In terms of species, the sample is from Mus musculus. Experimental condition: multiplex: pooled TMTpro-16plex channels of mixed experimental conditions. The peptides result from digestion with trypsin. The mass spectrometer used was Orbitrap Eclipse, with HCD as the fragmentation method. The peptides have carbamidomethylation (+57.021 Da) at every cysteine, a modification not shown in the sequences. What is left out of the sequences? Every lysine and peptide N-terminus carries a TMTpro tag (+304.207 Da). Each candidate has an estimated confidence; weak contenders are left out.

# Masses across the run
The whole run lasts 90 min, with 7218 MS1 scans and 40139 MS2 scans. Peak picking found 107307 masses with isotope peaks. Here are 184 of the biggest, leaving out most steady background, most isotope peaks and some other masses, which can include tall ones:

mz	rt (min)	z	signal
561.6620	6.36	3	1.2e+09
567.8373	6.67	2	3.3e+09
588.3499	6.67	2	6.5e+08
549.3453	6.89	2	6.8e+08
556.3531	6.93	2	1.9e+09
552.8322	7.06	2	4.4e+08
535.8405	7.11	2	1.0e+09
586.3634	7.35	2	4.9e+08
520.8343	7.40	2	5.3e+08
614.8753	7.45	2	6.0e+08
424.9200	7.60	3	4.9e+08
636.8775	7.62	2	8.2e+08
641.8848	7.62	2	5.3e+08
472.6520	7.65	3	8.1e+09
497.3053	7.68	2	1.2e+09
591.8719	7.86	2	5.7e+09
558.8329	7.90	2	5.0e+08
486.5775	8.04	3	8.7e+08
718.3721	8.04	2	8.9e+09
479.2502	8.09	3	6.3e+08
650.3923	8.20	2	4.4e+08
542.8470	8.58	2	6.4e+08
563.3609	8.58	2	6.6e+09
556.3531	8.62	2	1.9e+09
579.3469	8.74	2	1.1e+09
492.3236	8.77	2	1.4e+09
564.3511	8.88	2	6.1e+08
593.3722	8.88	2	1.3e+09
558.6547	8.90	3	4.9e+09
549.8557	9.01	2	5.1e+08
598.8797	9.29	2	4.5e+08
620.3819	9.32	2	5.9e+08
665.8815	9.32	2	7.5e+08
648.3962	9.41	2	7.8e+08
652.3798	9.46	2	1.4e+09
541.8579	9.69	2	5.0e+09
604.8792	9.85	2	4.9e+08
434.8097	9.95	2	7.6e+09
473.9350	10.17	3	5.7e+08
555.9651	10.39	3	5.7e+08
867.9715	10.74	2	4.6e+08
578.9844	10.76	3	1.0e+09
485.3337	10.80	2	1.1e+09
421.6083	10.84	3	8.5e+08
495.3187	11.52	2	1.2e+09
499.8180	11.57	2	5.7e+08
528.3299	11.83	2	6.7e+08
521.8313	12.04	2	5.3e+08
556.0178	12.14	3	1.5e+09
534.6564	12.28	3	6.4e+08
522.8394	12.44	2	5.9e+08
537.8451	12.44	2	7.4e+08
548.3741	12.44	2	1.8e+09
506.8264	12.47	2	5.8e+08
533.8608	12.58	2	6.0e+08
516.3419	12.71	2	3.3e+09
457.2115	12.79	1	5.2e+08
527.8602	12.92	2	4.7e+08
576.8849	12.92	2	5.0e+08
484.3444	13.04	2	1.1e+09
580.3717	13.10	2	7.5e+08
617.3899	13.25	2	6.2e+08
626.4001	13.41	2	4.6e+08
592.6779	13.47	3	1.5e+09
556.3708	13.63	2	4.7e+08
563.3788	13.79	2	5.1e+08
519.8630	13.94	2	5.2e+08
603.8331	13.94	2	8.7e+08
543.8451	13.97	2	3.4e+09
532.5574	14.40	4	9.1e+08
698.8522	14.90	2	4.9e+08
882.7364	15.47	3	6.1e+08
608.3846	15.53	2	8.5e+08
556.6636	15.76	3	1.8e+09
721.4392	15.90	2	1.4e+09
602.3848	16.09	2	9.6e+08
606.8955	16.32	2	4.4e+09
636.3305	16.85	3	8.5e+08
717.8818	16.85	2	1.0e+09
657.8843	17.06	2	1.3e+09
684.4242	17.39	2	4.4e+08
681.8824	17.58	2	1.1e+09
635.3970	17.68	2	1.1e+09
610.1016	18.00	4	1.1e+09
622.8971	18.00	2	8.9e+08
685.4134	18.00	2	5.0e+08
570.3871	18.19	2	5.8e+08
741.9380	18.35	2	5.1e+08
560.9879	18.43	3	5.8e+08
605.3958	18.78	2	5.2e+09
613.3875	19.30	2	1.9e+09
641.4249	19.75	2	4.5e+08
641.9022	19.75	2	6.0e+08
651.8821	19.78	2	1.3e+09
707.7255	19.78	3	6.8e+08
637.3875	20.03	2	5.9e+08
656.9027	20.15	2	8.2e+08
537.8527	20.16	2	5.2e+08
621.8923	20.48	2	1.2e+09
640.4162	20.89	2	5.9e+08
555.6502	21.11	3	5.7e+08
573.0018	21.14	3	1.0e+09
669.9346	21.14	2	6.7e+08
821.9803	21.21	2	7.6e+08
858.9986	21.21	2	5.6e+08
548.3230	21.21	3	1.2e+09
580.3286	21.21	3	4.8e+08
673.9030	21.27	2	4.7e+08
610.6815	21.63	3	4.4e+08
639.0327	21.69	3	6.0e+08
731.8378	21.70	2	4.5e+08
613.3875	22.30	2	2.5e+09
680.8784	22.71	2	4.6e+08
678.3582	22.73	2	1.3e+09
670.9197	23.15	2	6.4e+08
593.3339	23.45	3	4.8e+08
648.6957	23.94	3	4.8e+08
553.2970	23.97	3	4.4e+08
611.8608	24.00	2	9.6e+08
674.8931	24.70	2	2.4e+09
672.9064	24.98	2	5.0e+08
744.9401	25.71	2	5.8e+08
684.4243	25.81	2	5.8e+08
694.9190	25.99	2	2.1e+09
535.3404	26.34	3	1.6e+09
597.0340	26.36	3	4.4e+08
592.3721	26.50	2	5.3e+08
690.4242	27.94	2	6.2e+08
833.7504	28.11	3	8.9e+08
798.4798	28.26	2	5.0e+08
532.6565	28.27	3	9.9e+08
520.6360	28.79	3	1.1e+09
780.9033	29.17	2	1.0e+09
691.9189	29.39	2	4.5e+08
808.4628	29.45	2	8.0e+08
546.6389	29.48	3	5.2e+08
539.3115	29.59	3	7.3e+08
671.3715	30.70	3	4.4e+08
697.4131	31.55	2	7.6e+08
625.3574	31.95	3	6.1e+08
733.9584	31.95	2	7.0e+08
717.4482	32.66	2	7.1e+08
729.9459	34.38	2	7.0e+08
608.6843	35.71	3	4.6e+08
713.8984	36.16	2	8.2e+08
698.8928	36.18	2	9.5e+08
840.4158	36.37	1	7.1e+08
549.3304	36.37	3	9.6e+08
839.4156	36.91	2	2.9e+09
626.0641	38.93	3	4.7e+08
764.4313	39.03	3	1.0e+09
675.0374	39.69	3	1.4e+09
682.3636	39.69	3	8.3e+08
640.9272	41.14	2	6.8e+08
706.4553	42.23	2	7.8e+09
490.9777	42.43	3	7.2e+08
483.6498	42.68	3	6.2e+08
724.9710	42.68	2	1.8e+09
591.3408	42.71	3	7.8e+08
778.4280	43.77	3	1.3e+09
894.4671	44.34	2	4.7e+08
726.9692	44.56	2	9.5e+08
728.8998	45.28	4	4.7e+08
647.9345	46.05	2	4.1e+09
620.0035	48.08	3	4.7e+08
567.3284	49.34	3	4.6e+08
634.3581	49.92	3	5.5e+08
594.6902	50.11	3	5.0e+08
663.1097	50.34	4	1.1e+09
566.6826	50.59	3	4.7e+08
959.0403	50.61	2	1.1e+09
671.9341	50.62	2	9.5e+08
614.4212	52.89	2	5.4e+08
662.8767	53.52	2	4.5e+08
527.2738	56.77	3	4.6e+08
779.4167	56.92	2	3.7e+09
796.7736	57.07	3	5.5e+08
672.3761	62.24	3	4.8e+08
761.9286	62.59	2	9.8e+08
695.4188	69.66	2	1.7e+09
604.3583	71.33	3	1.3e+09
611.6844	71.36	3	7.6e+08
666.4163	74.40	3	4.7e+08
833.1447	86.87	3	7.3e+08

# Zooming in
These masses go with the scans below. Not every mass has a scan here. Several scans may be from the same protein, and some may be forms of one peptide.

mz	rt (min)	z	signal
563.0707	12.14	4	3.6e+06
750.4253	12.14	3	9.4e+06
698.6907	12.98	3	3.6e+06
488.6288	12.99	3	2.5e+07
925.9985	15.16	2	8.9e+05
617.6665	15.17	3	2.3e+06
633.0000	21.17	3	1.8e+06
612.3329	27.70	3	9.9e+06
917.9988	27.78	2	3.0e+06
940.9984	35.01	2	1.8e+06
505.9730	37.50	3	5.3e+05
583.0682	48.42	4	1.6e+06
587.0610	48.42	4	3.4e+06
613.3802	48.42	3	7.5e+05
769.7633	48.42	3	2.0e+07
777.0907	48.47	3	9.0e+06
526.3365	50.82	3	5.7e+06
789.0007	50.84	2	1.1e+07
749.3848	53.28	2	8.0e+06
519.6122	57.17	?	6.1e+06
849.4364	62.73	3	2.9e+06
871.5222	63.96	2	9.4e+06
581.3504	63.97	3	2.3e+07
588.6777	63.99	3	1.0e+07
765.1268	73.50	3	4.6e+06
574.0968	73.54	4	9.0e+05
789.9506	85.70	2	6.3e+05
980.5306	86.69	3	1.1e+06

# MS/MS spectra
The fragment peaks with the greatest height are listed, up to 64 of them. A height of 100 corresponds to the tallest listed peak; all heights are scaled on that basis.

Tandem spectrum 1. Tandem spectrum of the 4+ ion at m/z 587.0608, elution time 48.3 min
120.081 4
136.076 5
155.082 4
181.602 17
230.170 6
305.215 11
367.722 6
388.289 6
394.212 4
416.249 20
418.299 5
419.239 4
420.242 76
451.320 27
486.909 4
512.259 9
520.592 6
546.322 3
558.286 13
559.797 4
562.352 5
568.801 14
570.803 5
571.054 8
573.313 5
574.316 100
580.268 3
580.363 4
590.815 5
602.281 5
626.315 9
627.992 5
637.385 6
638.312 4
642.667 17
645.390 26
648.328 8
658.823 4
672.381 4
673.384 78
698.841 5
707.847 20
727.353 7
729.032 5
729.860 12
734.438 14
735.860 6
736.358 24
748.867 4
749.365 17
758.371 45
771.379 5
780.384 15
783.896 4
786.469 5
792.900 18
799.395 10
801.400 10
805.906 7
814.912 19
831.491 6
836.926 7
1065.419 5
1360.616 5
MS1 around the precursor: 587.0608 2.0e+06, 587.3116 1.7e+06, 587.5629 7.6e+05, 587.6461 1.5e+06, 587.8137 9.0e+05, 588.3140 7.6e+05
Explained peaks:
* 136.076 = immonium Y
* 155.082 = internal-PG
* 305.215 = whole tag
* 367.722 = y4++
* 416.249 = y5++
* 420.242 = b1
* 451.320 = y1
* 546.322 = a3
* 562.352 = y2-H2O
* 574.316 = b3
* 580.363 = y2
* 637.385 = y3
* 645.390 = a4
* 648.328 = y9++
* 673.384 = b4
* 729.860 = y10++
* 734.438 = y4
* 771.379 = y11-H2O++
* 780.384 = y11++
* 786.469 = b5
* 831.491 = y5
* 836.926 = y12++
Best match: DPGVITYDLPTPPGEK with a calcium ion in place of two protons (+37.947 Da) (unlocalised)
Chance of being right: 90%
Alternative assignments: none
From: Valine--tRNA ligase (Vars1, Q9Z1Q9)

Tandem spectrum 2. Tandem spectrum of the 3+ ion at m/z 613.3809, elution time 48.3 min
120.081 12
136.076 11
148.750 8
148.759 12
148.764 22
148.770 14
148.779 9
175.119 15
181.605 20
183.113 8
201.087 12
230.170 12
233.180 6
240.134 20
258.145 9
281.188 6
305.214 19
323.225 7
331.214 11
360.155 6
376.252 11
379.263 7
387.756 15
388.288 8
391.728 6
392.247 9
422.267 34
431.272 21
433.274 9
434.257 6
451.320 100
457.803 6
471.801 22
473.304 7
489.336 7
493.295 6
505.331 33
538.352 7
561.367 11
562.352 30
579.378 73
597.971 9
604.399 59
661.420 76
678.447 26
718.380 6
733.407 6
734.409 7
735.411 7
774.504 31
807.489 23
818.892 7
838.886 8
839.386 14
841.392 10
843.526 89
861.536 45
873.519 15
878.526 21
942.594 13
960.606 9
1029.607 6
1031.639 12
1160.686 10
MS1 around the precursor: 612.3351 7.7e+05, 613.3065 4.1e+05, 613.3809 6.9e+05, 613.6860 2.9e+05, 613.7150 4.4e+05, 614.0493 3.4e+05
Explained peaks:
* 201.087 = internal-AE
* 240.134 = internal-GLS-H2O
* 258.145 = internal-GLS
* 305.214 = whole tag
* 331.214 = y3-NH3++
* 392.247 = b1
* 451.320 = y1
* 505.331 = b2
* 561.367 = y2-H2O
* 562.352 = y2-NH3
* 579.378 = y2
* 604.399 = b3
* 661.420 = b4
* 678.447 = y3
* 774.504 = b5
* 807.489 = y4
* 843.526 = b6-H2O
* 861.536 = b6
* 878.526 = y5
* 942.594 = b7-H2O
* 960.606 = b7
* 1031.639 = b8
* 1160.686 = b9
Best match: SLVGLSVAEVQK
Chance of being right: 99%
Alternative assignments: none
From: Mesothelin (Msln, Q61468)

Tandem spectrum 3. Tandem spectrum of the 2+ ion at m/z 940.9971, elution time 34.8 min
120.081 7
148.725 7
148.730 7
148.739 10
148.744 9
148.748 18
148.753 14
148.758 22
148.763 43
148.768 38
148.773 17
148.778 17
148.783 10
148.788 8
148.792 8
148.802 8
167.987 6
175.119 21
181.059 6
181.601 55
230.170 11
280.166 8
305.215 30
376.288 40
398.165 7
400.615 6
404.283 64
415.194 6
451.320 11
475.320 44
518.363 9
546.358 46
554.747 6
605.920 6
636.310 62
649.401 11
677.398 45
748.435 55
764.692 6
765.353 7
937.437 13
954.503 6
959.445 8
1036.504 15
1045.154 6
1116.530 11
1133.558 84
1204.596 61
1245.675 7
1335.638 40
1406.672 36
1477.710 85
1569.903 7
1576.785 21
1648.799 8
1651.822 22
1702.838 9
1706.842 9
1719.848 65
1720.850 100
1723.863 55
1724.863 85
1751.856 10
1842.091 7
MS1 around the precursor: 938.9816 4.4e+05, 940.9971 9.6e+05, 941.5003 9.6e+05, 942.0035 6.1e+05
Explained peaks:
* 120.081 = immonium F
* 175.119 = y1
* 305.215 = whole tag
* 376.288 = a1
* 404.283 = b1
* 415.194 = y3-NH3
* 475.320 = b2
* 518.363 = a3
* 546.358 = b3
* 636.310 = y5
* 649.401 = a4
* 677.398 = b4
* 748.435 = b5
* 765.353 = y6
* 937.437 = y8
* 1036.504 = y9
* 1116.530 = y10-NH3
* 1133.558 = y10
* 1204.596 = y11
* 1245.675 = b10
* 1335.638 = y12
* 1406.672 = y13
* 1477.710 = y14
Best match: VAAMAPVTAEGFQER
Chance of being right: 99%
Alternative assignments: none
From: Cytoplasmic 60S subunit biogenesis factor ZNF622 (Znf622, Q91VY9)

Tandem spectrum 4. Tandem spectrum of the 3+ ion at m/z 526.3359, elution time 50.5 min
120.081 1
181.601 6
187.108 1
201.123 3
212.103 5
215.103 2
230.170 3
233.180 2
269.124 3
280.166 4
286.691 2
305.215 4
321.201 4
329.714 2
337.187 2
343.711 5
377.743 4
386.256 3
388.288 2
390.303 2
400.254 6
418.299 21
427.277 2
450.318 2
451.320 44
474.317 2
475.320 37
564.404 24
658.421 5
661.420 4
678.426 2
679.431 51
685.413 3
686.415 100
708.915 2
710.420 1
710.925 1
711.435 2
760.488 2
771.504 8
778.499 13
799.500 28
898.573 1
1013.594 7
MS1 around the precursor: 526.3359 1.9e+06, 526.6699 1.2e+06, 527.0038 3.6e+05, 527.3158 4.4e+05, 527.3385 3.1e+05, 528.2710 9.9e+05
Explained peaks:
* 187.108 = internal-VD-CO
* 212.103 = internal-PN
* 215.103 = internal-VD
* 269.124 = internal-GPN
* 305.215 = whole tag
* 390.303 = a1
* 418.299 = b1
* 451.320 = y1
* 475.320 = b2
* 564.404 = y2
* 658.421 = a4
* 661.420 = y3-H2O
* 679.431 = y3
* 686.415 = b4
* 760.488 = y4-H2O
* 771.504 = a5
* 778.499 = y4
* 799.500 = b5
* 898.573 = b6
* 1013.594 = b7
Best match: LGPNIVDLK
Chance of being right: 99%
Alternative assignments: none
From: Mesothelin (Msln, Q61468)

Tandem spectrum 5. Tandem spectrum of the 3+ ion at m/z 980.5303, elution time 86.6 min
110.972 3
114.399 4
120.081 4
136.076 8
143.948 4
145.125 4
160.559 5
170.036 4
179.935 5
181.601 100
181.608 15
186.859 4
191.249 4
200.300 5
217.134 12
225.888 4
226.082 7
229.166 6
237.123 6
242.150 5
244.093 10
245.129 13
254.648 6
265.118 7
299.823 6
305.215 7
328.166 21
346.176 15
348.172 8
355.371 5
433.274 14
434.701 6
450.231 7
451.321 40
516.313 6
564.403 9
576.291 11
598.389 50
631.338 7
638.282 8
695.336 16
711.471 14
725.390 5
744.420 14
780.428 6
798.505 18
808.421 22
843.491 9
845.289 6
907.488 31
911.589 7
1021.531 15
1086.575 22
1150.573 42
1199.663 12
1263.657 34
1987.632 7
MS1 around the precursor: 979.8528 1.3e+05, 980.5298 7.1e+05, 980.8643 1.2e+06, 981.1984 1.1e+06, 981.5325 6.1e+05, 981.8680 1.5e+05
Explained peaks:
* 120.081 = immonium F
* 136.076 = immonium Y
* 217.134 = internal-PF-CO
* 226.082 = internal-NE-H2O
* 237.123 = internal-TY-CO
* 242.150 = internal-QL
* 244.093 = internal-NE
* 245.129 = internal-PF
* 265.118 = internal-TY
* 305.215 = whole tag
* 328.166 = internal-PFT-H2O
* 346.176 = internal-PFT
* 433.274 = b1
* 451.321 = y1
* 516.313 = b2-CH4SO
* 598.389 = y2
* 631.338 = b3-CH4SO
* 638.282 = internal-PFTYE
* 695.336 = b3
* 711.471 = y3
* 744.420 = b4-CH4SO
* 780.428 = a4
* 798.505 = y4
* 808.421 = b4
* 843.491 = b5-CH4SO
* 907.488 = b5
* 911.589 = y5
* 1021.531 = b6
* 1086.575 = b7-CH4SO
* 1150.573 = b7
* 1199.663 = b8-CH4SO
* 1263.657 = b8
Best match: QM(ox)DLVNEIPFTYEQLSIFK
Chance of being right: 99%
Alternative assignments: none
From: Mesothelin (Msln, Q61468)

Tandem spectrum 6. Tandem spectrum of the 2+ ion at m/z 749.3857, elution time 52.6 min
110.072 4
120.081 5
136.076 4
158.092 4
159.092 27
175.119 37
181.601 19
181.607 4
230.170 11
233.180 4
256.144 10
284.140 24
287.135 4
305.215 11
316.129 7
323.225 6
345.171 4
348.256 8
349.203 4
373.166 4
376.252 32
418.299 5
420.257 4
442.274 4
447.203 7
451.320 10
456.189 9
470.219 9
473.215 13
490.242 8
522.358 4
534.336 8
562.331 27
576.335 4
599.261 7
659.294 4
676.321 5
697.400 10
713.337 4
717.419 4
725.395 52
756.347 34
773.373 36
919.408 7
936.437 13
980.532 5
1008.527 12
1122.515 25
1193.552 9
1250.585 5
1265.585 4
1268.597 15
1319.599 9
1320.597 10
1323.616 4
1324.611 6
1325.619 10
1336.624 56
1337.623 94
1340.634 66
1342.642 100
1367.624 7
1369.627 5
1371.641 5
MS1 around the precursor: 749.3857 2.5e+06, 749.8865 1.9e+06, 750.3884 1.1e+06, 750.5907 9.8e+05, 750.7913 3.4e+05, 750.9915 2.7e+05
Explained peaks:
* 136.076 = immonium Y
* 158.092 = y1-NH3
* 159.092 = immonium W
* 175.119 = y1
* 287.135 = y2-NH3
* 305.215 = whole tag
* 348.256 = a1
* 376.252 = b1
* 447.203 = internal-WYP
* 470.219 = internal-PWW
* 473.215 = y3-NH3
* 490.242 = y3
* 534.336 = a2
* 562.331 = b2
* 599.261 = internal-PWWE
* 659.294 = y4-NH3
* 676.321 = y4
* 697.400 = a3
* 725.395 = b3
* 756.347 = y5-NH3
* 773.373 = y5
* 919.408 = y6-NH3
* 936.437 = y6
* 980.532 = a5
* 1008.527 = b5
* 1122.515 = y7
Best match: AWYPWWER
Chance of being right: 99%
Alternative assignments: none
From: Valine--tRNA ligase (Vars1, Q9Z1Q9)

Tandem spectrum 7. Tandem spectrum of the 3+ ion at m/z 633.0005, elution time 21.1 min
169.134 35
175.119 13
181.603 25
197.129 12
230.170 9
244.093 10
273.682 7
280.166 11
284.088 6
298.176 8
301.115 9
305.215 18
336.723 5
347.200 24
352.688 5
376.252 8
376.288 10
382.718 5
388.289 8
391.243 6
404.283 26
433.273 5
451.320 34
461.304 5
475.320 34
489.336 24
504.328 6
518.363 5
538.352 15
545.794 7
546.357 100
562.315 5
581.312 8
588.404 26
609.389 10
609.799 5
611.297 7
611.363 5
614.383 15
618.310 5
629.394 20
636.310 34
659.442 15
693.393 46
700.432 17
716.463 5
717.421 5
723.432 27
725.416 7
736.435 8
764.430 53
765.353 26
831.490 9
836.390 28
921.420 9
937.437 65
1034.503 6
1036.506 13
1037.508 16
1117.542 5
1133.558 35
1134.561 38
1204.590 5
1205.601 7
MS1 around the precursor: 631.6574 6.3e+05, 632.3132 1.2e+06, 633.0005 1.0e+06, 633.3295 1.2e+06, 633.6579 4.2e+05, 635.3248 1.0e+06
Against scan 3, the neutral mass is about 16.00 Da heavier. The peaks in common include that scan's b3, y1, y5, y6, y8, y9, y10 and y11. Shifted by that mass: that scan's b4 to 693.393, b5 to 764.430.
Explained peaks:
* 169.134 = internal-PV-CO
* 175.119 = y1
* 197.129 = internal-PV
* 280.166 = internal-PVT-H2O
* 298.176 = internal-PVT
* 305.215 = whole tag
* 376.288 = a1
* 404.283 = b1
* 475.320 = b2
* 518.363 = a3
* 546.357 = b3
* 629.394 = b4-CH4SO
* 636.310 = y5
* 693.393 = b4
* 700.432 = b5-CH4SO
* 736.435 = a5
* 764.430 = b5
* 765.353 = y6
* 836.390 = y7
* 937.437 = y8
* 1036.506 = y9
* 1037.508 = y9 isotope
* 1133.558 = y10
* 1134.561 = y10 isotope
* 1204.590 = y11
* 1205.601 = y11 isotope
Best match: VAAM(ox)APVTAEGFQER
Chance of being right: 99%
Alternative assignments: none
From: Cytoplasmic 60S subunit biogenesis factor ZNF622 (Znf622, Q91VY9)

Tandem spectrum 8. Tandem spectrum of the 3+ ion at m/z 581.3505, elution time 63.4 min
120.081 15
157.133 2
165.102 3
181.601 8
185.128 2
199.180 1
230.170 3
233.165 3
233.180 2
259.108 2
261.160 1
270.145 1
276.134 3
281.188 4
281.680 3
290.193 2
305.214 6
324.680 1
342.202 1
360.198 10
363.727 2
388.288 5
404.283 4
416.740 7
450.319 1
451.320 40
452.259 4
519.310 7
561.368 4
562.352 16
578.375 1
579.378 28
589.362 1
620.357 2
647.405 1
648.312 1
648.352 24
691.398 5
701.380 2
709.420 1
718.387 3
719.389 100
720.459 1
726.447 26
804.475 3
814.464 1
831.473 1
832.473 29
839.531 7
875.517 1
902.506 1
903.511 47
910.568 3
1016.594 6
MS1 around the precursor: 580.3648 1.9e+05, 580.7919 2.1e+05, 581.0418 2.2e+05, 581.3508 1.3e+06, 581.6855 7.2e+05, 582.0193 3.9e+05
Explained peaks:
* 120.081 = immonium F
* 157.133 = internal-AI-CO
* 185.128 = internal-AI
* 233.165 = internal-LF-CO
* 261.160 = internal-LF
* 276.134 = internal-FQ
* 281.680 = y2-NH3++
* 290.193 = y2++
* 305.214 = whole tag
* 363.727 = y3++
* 404.283 = b1
* 451.320 = y1
* 519.310 = b2
* 561.368 = y2-H2O
* 562.352 = y2-NH3
* 579.378 = y2
* 620.357 = a3
* 648.352 = b3
* 691.398 = a4
* 701.380 = b4-H2O
* 709.420 = y3-NH3
* 719.389 = b4
* 726.447 = y3
* 804.475 = a5
* 814.464 = b5-H2O
* 832.473 = b5
* 839.531 = y4
* 875.517 = a6
* 903.511 = b6
* 910.568 = y5
* 1016.594 = b7
Best match: VDEAIALFQK
Chance of being right: 99%
Alternative assignments: none
From: Valine--tRNA ligase (Vars1, Q9Z1Q9)

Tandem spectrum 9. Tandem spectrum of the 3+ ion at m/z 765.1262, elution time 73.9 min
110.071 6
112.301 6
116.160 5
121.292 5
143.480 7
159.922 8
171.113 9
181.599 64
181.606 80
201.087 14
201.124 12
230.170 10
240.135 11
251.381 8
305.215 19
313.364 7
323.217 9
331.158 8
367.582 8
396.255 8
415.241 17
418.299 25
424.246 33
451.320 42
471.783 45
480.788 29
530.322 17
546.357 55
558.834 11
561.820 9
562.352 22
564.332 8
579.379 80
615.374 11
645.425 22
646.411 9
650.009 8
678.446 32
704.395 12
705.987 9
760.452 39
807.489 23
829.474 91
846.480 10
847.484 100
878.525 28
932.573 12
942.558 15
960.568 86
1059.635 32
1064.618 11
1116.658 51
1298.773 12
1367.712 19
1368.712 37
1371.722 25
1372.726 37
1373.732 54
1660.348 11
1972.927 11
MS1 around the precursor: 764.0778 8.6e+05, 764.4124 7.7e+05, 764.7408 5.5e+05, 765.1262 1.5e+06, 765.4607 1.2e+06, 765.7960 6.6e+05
Compared with scan 2, the neutral mass is about 455.24 Da heavier. Shared peaks include scan 2's y1, y2, y3, y4 and y5. Moved by the same mass: scan 2's b1 to 847.484 (b5 here), b2 to 960.568 (b6 here), b3 to 1059.635 (b7 here), b4 to 1116.658 (b8 here).
Explained peaks:
* 171.113 = internal-GL
* 201.087 = internal-AE
* 201.124 = internal-SL
* 305.215 = whole tag
* 418.299 = b1
* 451.320 = y1
* 480.788 = y6-NH3++
* 546.357 = b2
* 562.352 = y2-NH3
* 579.379 = y2
* 645.425 = b3
* 678.446 = y3
* 760.452 = b4
* 807.489 = y4
* 829.474 = b5-H2O
* 847.484 = b5
* 878.525 = y5
* 932.573 = a6
* 942.558 = b6-H2O
* 960.568 = b6
* 1059.635 = b7
* 1064.618 = y7
* 1116.658 = b8
* 1298.773 = b10-H2O
Best match: LQVDSLVGLSVAEVQK
Chance of being right: 99%
Alternative assignments: none
From: Mesothelin (Msln, Q61468)

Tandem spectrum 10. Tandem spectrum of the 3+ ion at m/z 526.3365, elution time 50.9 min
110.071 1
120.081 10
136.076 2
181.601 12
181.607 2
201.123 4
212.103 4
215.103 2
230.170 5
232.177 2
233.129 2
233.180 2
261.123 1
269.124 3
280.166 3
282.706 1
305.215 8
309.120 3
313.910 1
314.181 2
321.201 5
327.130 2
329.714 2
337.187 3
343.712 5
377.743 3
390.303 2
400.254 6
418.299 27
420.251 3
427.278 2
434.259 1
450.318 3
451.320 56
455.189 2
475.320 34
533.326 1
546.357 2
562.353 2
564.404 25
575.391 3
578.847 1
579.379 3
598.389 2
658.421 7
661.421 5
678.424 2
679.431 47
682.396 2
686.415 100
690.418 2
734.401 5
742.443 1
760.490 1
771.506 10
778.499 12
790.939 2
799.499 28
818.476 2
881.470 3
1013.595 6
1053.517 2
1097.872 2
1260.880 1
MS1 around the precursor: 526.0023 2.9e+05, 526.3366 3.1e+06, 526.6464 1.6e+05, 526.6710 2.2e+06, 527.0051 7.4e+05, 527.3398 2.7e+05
Same precursor as scan 4 and at about the same time. Recurring here: that scan's b2, b4, b5, b7, y1, y2, y3 and y4.
Explained peaks:
* 212.103 = internal-PN
* 215.103 = internal-VD
* 269.124 = internal-GPN
* 282.706 = y2++
* 305.215 = whole tag
* 390.303 = a1
* 418.299 = b1
* 451.320 = y1
* 475.320 = b2
* 564.404 = y2
* 658.421 = a4
* 661.421 = y3-H2O
* 679.431 = y3
* 686.415 = b4
* 760.490 = y4-H2O
* 771.506 = a5
* 778.499 = y4
* 799.499 = b5
* 1013.595 = b7
Best match: LGPNIVDLK
Chance of being right: 99%
Alternative assignments: none
From: Mesothelin (Msln, Q61468)

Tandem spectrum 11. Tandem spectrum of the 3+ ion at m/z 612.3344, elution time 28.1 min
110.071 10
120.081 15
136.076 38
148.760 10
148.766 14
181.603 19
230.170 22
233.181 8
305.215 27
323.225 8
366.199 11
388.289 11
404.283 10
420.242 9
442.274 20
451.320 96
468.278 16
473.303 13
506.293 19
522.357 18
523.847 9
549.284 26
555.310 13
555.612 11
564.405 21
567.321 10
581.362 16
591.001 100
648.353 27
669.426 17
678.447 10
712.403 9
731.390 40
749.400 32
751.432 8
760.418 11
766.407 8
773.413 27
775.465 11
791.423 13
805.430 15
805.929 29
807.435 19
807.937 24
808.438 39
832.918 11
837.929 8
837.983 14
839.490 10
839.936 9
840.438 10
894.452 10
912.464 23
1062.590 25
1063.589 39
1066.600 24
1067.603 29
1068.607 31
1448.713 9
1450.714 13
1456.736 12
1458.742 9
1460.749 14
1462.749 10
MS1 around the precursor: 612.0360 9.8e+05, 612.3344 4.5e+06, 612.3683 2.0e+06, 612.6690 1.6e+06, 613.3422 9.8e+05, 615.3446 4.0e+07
Explained peaks:
* 136.076 = immonium Y
* 305.215 = whole tag
* 420.242 = b1
* 451.320 = y1
* 549.284 = b2
* 564.405 = y2
* 648.353 = b3
* 678.447 = y3
* 731.390 = b4-H2O
* 749.400 = b4
* 775.465 = y4-NH3
* 894.452 = b5-H2O
* 912.464 = b5
Best match: DEVTYMNNLK
Chance of being right: 99%
Alternative assignments: none
From: GRIP and coiled-coil domain-containing protein 2 (Gcc2, Q8CHG3)

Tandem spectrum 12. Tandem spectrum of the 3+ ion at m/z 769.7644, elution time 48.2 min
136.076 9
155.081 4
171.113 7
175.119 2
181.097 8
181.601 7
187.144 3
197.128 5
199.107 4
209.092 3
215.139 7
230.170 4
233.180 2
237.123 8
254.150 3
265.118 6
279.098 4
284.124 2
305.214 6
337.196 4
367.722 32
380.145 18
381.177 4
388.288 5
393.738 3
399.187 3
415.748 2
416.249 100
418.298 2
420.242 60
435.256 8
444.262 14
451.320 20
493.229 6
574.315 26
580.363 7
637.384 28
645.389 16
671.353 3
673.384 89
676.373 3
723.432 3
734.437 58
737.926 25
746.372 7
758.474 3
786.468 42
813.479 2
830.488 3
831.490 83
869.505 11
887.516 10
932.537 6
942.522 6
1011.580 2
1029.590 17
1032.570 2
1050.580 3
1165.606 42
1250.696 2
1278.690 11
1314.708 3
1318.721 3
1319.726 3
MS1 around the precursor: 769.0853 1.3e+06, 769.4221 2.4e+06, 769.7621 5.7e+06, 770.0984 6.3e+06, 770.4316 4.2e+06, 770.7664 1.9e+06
Against scan 1, this peptide measures about 37.94 Da lighter. Shared peaks include that scan's b5, y1, y2, y3, y4, y4++, y5 and y5++.
Explained peaks:
* 136.076 = immonium Y
* 155.081 = internal-PG
* 171.113 = internal-PT-CO
* 181.097 = internal-PT-H2O
* 187.144 = internal-IT-CO
* 197.128 = internal-IT-H2O
* 199.107 = internal-PT
* 215.139 = internal-IT
* 237.123 = internal-TY-CO
* 254.150 = internal-PGV
* 265.118 = internal-TY
* 279.098 = internal-YD
* 284.124 = internal-PGE
* 305.214 = whole tag
* 367.722 = y4++
* 380.145 = internal-TYD
* 381.177 = internal-PPGE
* 416.249 = y5++
* 420.242 = b1
* 451.320 = y1
* 493.229 = internal-ITYD
* 574.315 = b3
* 580.363 = y2
* 637.384 = y3
* 645.389 = a4
* 673.384 = b4
* 734.437 = y4
* 758.474 = a5
* 786.468 = b5
* 813.479 = y5-H2O
* 831.490 = y5
* 869.505 = b6-H2O
* 887.516 = b6
* 932.537 = y6
* 1011.580 = y7-H2O
* 1029.590 = y7
* 1032.570 = b7-H2O
* 1050.580 = b7
* 1165.606 = b8
* 1250.696 = a9
* 1278.690 = b9
Best match: DPGVITYDLPTPPGEK
Chance of being right: 99%
Alternative assignments: none
From: Valine--tRNA ligase (Vars1, Q9Z1Q9)

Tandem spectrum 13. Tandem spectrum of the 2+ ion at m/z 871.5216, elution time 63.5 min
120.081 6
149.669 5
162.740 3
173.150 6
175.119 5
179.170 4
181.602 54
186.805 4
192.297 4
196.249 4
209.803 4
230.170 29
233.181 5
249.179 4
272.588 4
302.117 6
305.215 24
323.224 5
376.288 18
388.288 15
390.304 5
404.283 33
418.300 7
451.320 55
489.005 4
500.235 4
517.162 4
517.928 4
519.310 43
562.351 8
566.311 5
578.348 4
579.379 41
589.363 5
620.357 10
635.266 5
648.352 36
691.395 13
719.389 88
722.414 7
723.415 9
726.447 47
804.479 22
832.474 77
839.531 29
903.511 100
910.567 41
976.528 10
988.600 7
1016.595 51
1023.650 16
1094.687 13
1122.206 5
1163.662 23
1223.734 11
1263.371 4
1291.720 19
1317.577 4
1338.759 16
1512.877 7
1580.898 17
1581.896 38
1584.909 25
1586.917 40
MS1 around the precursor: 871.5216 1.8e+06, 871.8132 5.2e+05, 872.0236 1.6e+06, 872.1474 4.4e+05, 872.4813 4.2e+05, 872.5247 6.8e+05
The same neutral mass as scan 8, in a different charge state and at about the same time. Recurring here: that scan's b5, b6, b7, y1, y2, y3, y4 and y5.
Explained peaks:
* 120.081 = immonium F
* 305.215 = whole tag
* 376.288 = a1
* 404.283 = b1
* 451.320 = y1
* 519.310 = b2
* 562.351 = y2-NH3
* 579.379 = y2
* 620.357 = a3
* 648.352 = b3
* 691.395 = a4
* 719.389 = b4
* 726.447 = y3
* 804.479 = a5
* 832.474 = b5
* 839.531 = y4
* 903.511 = b6
* 910.567 = y5
* 988.600 = a7
* 1016.595 = b7
* 1023.650 = y6
* 1094.687 = y7
* 1163.662 = b8
* 1223.734 = y8
* 1291.720 = b9
* 1338.759 = y9
Best match: VDEAIALFQK
Chance of being right: 99%
Alternative assignments: none
From: Valine--tRNA ligase (Vars1, Q9Z1Q9)

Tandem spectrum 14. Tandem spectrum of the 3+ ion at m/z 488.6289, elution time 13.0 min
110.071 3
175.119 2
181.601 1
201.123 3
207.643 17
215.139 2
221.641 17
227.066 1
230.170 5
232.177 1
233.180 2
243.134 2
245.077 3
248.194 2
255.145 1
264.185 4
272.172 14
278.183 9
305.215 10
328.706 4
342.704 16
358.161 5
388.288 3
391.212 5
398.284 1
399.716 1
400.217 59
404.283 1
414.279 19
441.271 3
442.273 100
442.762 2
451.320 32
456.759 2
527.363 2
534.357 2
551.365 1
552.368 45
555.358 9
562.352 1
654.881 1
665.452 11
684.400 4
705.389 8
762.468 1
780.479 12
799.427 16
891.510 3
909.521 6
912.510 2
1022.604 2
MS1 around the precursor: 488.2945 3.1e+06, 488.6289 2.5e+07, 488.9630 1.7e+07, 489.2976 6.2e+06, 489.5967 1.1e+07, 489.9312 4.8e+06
Explained peaks:
* 110.071 = immonium H
* 215.139 = internal-LT
* 221.641 = b1++
* 227.066 = internal-ED-H2O
* 243.134 = internal-IE
* 245.077 = internal-ED
* 278.183 = b2++
* 305.215 = whole tag
* 342.704 = b3++
* 358.161 = internal-IED
* 391.212 = b4-H2O++
* 400.217 = b4++
* 414.279 = a1
* 442.273 = b1
* 451.320 = y1
* 456.759 = b5++
* 527.363 = a2
* 534.357 = y2-H2O
* 552.368 = y2
* 555.358 = b2
* 665.452 = y3
* 684.400 = b3
* 762.468 = y4-H2O
* 780.479 = y4
* 799.427 = b4
* 891.510 = y5-H2O
* 909.521 = y5
* 912.510 = b5
* 1022.604 = y6
Best match: HIEDLTK
Chance of being right: 99%
Alternative assignments: none
From: GRIP and coiled-coil domain-containing protein 2 (Gcc2, Q8CHG3)

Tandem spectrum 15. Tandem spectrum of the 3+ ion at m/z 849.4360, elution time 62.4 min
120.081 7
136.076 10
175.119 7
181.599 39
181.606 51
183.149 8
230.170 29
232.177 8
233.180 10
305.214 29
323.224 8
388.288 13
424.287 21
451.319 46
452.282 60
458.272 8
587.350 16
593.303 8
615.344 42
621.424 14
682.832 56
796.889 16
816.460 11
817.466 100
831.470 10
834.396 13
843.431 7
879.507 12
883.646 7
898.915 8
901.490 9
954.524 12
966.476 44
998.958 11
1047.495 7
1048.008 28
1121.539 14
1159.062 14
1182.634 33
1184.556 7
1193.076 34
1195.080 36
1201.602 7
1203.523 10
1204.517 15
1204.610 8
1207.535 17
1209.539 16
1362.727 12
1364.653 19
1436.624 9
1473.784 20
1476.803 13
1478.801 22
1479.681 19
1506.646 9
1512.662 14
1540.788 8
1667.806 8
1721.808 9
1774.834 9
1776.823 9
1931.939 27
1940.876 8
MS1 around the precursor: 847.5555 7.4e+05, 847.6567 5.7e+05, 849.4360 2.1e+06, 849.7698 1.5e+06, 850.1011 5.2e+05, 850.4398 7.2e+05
Explained peaks:
* 120.081 = immonium F
* 136.076 = immonium Y
* 305.214 = whole tag
* 424.287 = a1
* 451.319 = y1
* 452.282 = b1
* 587.350 = a2
* 615.344 = b2
* 621.424 = y3
* 682.832 = y9++
* 796.889 = y11++
* 843.431 = precursor-H2O+++
* 879.507 = y5
* 954.524 = b5
* 966.476 = y14++
* 1048.008 = y15++
* 1182.634 = b7
* 1201.602 = y8
* 1364.653 = y9
* 1479.681 = y10
* 1721.808 = y12
* 1931.939 = y14
Best match: FYPLEIDYGQDEEAVK plus a sodium ion in place of a proton (+21.982 Da), site not determined
Chance of being right: 90%
Alternative assignments: none
From: Poly [ADP-ribose] polymerase 1 (Parp1, P11103)

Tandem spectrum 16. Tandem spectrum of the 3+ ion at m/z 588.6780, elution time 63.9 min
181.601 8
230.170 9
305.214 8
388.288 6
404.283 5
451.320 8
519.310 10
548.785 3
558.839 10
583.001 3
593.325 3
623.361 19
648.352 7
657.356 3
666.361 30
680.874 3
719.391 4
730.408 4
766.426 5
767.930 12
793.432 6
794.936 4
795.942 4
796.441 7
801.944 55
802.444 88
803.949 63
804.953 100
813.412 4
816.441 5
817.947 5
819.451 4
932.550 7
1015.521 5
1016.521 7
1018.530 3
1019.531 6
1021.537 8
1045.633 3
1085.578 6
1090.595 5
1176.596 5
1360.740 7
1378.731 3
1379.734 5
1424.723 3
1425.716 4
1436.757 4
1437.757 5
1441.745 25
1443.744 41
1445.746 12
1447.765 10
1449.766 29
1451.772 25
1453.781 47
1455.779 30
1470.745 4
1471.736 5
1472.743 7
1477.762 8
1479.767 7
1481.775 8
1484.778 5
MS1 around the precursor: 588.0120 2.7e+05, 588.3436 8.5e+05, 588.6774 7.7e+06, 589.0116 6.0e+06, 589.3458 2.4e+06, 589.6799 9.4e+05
Explained peaks: no ion series assigned
Best match: no confident match

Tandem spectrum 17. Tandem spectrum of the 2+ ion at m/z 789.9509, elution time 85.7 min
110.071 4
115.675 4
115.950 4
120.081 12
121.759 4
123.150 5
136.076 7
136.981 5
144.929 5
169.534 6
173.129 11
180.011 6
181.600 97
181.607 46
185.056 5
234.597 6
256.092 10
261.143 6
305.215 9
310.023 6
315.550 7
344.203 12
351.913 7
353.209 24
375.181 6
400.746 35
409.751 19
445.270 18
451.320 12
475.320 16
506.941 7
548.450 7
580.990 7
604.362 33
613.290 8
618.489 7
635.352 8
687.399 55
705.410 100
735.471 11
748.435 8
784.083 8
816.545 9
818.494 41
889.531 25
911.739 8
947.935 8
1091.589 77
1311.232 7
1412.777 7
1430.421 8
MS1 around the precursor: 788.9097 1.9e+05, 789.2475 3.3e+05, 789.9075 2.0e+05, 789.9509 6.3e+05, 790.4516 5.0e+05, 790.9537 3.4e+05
Explained peaks:
* 305.215 = whole tag
* 475.320 = b2
* 604.362 = b3
* 687.399 = b4-H2O
* 705.410 = b4
* 818.494 = b5
* 889.531 = b6
* 1091.589 = b8
Best match: GLETIASDVVSLA
Chance of being right: 99%
Alternative assignments: none
From: Dihydrolipoyllysine-residue acetyltransferase component of pyruvate dehydrogenase complex, mitochondrial (Dlat, Q8BMF4)

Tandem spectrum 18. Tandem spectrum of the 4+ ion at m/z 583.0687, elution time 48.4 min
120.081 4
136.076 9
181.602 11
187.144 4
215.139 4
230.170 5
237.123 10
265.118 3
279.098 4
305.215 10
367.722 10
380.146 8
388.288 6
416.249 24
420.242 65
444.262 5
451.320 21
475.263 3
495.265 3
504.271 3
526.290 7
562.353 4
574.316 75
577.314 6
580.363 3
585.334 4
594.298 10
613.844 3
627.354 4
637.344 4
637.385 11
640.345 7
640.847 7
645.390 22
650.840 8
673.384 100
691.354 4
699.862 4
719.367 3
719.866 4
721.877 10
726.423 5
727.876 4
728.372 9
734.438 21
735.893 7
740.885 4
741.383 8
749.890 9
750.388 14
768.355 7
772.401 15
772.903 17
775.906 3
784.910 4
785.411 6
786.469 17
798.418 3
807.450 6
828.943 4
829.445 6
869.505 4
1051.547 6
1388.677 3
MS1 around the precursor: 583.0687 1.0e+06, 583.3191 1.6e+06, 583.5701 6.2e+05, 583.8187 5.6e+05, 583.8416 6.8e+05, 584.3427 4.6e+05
Relative to scan 12, this peptide measures about 21.97 Da heavier. The peaks in common include that scan's b4, b5, y1, y2, y3, y4, y4++ and y5++.
Explained peaks:
* 136.076 = immonium Y
* 187.144 = internal-IT-CO
* 215.139 = internal-IT
* 237.123 = internal-TY-CO
* 265.118 = internal-TY
* 305.215 = whole tag
* 367.722 = y4++
* 416.249 = y5++
* 420.242 = b1
* 451.320 = y1
* 562.353 = y2-H2O
* 574.316 = b3
* 580.363 = y2
* 637.385 = y3
* 640.345 = y9++
* 640.847 = y9++ isotope
* 645.390 = a4
* 673.384 = b4
* 721.877 = y10++
* 734.438 = y4
* 772.401 = y11++
* 772.903 = y11++ isotope
* 786.469 = b5
* 828.943 = y12++
* 829.445 = y12++ isotope
* 869.505 = b6-H2O
Best match: DPGVITYDLPTPPGEK with a sodium ion in place of a proton (+21.982 Da) (unlocalised)
Chance of being right: 90%
Alternative assignments: none
From: Valine--tRNA ligase (Vars1, Q9Z1Q9)

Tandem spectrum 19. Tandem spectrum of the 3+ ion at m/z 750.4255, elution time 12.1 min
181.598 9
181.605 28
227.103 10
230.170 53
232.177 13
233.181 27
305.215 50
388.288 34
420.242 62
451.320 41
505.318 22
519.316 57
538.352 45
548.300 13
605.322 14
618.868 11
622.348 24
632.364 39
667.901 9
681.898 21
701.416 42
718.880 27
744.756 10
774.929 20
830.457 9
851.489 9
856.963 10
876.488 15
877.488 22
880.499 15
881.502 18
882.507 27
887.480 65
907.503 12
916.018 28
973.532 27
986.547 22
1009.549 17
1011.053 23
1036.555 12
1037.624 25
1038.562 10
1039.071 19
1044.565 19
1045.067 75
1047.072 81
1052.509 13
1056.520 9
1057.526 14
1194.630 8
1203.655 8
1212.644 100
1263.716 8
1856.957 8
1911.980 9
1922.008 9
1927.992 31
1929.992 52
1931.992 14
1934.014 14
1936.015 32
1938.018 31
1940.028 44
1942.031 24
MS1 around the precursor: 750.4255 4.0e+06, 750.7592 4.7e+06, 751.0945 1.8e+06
Explained peaks:
* 305.215 = whole tag
* 420.242 = b1
* 451.320 = y1
* 519.316 = b4++
* 538.352 = y2
* 548.300 = b2
* 605.322 = b3
* 632.364 = b6++
* 681.898 = b7++
* 701.416 = y3
* 744.756 = precursor-NH3+++
* 774.929 = b9++
* 830.457 = y4
* 851.489 = y10++
* 887.480 = y5
* 986.547 = y6
* 1037.624 = b4
* 1194.630 = y8-H2O
* 1212.644 = y8
* 1263.716 = b6
Best match: DQGKPEVGEYSK
Chance of being right: 99%
Alternative assignments: none
From: Citron Rho-interacting kinase (Cit, P49025)

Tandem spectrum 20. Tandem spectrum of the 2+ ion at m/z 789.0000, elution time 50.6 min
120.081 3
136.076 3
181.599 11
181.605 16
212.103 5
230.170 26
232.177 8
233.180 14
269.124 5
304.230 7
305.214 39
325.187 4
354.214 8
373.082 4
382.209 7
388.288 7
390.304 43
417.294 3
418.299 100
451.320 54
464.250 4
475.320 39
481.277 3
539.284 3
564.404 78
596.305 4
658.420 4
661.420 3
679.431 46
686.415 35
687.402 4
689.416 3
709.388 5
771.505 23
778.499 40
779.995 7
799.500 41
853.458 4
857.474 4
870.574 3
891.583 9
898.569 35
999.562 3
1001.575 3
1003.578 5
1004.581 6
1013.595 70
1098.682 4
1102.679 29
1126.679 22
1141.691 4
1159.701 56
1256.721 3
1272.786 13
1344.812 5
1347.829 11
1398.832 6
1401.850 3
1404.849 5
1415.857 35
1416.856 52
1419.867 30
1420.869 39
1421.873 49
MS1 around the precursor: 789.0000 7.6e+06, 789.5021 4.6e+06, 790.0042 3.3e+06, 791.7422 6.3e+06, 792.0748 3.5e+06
Same neutral mass as scan 4, in a different charge state and at about the same time. Shared peaks include scan 4's b4, b5, b6, b7, y1, y2, y3 and y4.
Explained peaks:
* 212.103 = internal-PN
* 269.124 = internal-GPN
* 305.214 = whole tag
* 325.187 = internal-PNI
* 382.209 = internal-GPNI
* 390.304 = a1
* 418.299 = b1
* 451.320 = y1
* 475.320 = b2
* 539.284 = internal-PNIVD
* 564.404 = y2
* 658.420 = a4
* 661.420 = y3-H2O
* 679.431 = y3
* 686.415 = b4
* 771.505 = a5
* 778.499 = y4
* 779.995 = precursor-H2O++
* 799.500 = b5
* 870.574 = a6
* 891.583 = y5
* 898.569 = b6
* 1013.595 = b7
* 1098.682 = a8
* 1102.679 = y7
* 1126.679 = b8
* 1141.691 = y8-H2O
* 1159.701 = y8
Best match: LGPNIVDLK
Chance of being right: 99%
Alternative assignments: none
From: Mesothelin (Msln, Q61468)

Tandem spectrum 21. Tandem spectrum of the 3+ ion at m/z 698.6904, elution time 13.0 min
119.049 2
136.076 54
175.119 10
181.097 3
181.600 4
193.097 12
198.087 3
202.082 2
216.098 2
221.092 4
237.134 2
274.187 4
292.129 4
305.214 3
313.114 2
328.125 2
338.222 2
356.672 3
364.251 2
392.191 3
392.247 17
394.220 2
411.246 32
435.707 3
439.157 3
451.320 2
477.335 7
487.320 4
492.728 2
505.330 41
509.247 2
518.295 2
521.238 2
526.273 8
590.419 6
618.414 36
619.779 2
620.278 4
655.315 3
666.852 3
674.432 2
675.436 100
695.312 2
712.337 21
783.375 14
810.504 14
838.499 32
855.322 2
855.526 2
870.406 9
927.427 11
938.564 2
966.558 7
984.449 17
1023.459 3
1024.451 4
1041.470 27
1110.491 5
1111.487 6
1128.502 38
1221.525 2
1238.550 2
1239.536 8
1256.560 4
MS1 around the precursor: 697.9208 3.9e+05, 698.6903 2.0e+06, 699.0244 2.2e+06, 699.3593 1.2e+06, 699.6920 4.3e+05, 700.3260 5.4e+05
Explained peaks:
* 136.076 = immonium Y
* 175.119 = y1
* 193.097 = internal-GY-CO
* 198.087 = internal-QS-H2O
* 202.082 = internal-SGG
* 216.098 = internal-QS
* 221.092 = internal-GY
* 237.134 = internal-HV
* 274.187 = y2
* 292.129 = internal-YQ
* 305.214 = whole tag
* 356.672 = y6++
* 364.251 = a1
* 392.191 = y7++
* 392.247 = b1
* 394.220 = y3-NH3
* 411.246 = y3
* 435.707 = y8++
* 439.157 = internal-GEDH
* 477.335 = a2
* 487.320 = b2-H2O
* 492.728 = y10++
* 505.330 = b2
* 509.247 = y4-NH3
* 521.238 = y11++
* 526.273 = y4
* 590.419 = a3
* 618.414 = b3
* 619.779 = y13-H2O++
* 655.315 = y5
* 675.436 = b4
* 695.312 = y6-NH3
* 712.337 = y6
* 783.375 = y7
* 810.504 = a5
* 838.499 = b5
* 870.406 = y8
* 927.427 = y9
* 938.564 = a6
* 966.558 = b6
* 984.449 = y10
* 1023.459 = y11-H2O
* 1024.451 = y11-NH3
* 1041.470 = y11
* 1110.491 = y12-H2O
* 1111.487 = y12-H2O isotope
* 1128.502 = y12
* 1238.550 = y13-H2O
* 1239.536 = y13-NH3
* 1256.560 = y13
Best match: SLLGYQSGGGSAGEDHVR
Chance of being right: 99%
Alternative assignments: none
From: Cytochrome P450 20A1 (Cyp20a1, Q8BKE6)

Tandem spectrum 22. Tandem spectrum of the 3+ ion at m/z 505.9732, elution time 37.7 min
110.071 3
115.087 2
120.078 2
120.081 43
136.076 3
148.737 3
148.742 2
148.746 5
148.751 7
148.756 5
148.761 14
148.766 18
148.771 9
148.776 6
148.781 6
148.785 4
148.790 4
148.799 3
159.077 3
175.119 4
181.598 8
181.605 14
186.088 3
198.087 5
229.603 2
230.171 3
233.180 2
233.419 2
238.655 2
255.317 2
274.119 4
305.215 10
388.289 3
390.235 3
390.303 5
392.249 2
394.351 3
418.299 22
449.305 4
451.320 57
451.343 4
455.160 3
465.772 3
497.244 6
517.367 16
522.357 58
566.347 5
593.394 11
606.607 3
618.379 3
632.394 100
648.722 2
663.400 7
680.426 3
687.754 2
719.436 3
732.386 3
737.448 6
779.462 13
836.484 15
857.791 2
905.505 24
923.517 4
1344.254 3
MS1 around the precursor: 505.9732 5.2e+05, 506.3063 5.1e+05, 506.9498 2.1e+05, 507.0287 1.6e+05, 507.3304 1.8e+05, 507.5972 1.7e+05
Explained peaks:
* 120.081 = immonium F
* 159.077 = internal-SA
* 305.215 = whole tag
* 390.303 = a1
* 418.299 = b1
* 451.320 = y1
* 517.367 = b2
* 522.357 = y2
* 593.394 = y3
* 632.394 = b3
* 663.400 = y4-NH3
* 680.426 = y4
* 719.436 = y5-H2O
* 737.448 = y5
* 779.462 = b4
* 836.484 = b5
* 905.505 = b6-H2O
* 923.517 = b6
Best match: LVDFGSAAK
Chance of being right: 99%
Alternative assignments: none
From: Citron Rho-interacting kinase (Cit, P49025)

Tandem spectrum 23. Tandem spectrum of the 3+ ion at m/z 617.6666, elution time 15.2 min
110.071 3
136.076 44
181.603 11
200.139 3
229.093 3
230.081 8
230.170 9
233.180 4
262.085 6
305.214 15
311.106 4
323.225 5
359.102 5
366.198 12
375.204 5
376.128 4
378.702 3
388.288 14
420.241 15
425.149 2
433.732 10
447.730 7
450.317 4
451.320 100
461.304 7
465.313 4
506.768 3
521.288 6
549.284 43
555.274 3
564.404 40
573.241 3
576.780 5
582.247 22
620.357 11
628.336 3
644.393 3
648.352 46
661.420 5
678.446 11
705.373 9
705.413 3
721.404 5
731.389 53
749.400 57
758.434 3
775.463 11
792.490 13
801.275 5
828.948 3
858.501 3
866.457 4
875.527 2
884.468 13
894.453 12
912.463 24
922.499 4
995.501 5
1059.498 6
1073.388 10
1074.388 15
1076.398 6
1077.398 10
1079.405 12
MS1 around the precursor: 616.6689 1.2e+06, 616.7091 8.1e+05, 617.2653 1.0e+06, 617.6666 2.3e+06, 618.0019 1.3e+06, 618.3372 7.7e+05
Compared with scan 11, the neutral mass is about 16.00 Da heavier. The peaks in common include scan 11's b1, b2, b3, b4, b5, y1, y2 and y3.
Explained peaks:
* 136.076 = immonium Y
* 229.093 = internal-NN
* 262.085 = internal-M(ox)N
* 305.214 = whole tag
* 311.106 = internal-YM(ox)
* 376.128 = internal-M(ox)NN
* 420.241 = b1
* 425.149 = internal-YM(ox)N
* 451.320 = y1
* 521.288 = a2
* 549.284 = b2
* 564.404 = y2
* 620.357 = a3
* 648.352 = b3
* 661.420 = y3-NH3
* 678.446 = y3
* 721.404 = a4
* 731.389 = b4-H2O
* 749.400 = b4
* 775.463 = y4-NH3
* 792.490 = y4
* 875.527 = y5-CH4SO
* 884.468 = a5
* 894.453 = b5-H2O
* 912.463 = b5
* 922.499 = y5-NH3
* 995.501 = b6-CH4SO
* 1059.498 = b6
Best match: DEVTYM(ox)NNLK
Chance of being right: 99%
Alternative assignments: none
From: GRIP and coiled-coil domain-containing protein 2 (Gcc2, Q8CHG3)

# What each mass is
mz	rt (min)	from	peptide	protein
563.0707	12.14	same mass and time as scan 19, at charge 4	DQGKPEVGEYSK	Cit
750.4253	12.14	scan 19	DQGKPEVGEYSK	Cit
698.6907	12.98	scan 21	SLLGYQSGGGSAGEDHVR	Cyp20a1
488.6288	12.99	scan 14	HIEDLTK	Gcc2
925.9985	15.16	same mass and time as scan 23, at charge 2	DEVTYM(ox)NNLK	Gcc2
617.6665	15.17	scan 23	DEVTYM(ox)NNLK	Gcc2
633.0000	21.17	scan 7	VAAM(ox)APVTAEGFQER	Znf622
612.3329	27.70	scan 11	DEVTYMNNLK	Gcc2
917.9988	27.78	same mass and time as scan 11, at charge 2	DEVTYMNNLK	Gcc2
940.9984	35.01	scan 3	VAAMAPVTAEGFQER	Znf622
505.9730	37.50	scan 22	LVDFGSAAK	Cit
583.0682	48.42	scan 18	DPGVITYDLPTPPGEK + a sodium ion in place of a proton (+21.982 Da) (site open)	Vars1
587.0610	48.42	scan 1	DPGVITYDLPTPPGEK + a calcium ion in place of two protons (+37.947 Da) (site open)	Vars1
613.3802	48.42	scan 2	SLVGLSVAEVQK	Msln
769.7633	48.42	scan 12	DPGVITYDLPTPPGEK	Vars1
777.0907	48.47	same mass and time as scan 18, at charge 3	DPGVITYDLPTPPGEK, carrying a sodium ion in place of a proton (+21.982 Da) at an undetermined site	Vars1
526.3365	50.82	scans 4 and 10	LGPNIVDLK	Msln
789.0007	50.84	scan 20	LGPNIVDLK	Msln
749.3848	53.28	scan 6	AWYPWWER	Vars1
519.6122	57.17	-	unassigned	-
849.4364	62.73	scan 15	FYPLEIDYGQDEEAVK plus a sodium ion in place of a proton (+21.982 Da), site not determined	Parp1
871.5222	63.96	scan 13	VDEAIALFQK	Vars1
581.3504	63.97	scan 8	VDEAIALFQK	Vars1
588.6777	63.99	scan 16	unassigned	-
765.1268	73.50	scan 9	LQVDSLVGLSVAEVQK	Msln
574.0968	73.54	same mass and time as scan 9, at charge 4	LQVDSLVGLSVAEVQK	Msln
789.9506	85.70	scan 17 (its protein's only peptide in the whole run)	GLETIASDVVSLA	Dlat (rests on one peptide)
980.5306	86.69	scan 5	QM(ox)DLVNEIPFTYEQLSIFK	Msln

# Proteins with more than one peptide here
- Scans 1, 6, 8, 12, 13 and 18: 3 peptides of Valine--tRNA ligase (Vars1, Q9Z1Q9). These scans cover residues 273-288, 307-314 and 1252-1261 of its 1263 residues.
- Scans 2, 4, 5, 9, 10 and 20: 4 peptides of Mesothelin (Msln, Q61468). These scans cover residues 337-355, 528-543 and 545-553 of its 625 residues.
- Scans 11, 14 and 23: 2 peptides of GRIP and coiled-coil domain-containing protein 2 (Gcc2, Q8CHG3). These scans cover residues 348-357 and 1038-1044 of its 1680 residues.
- Scans 19 and 22: 2 peptides of Citron Rho-interacting kinase (Cit, P49025). These scans cover residues 237-245 and 614-625 of its 2055 residues.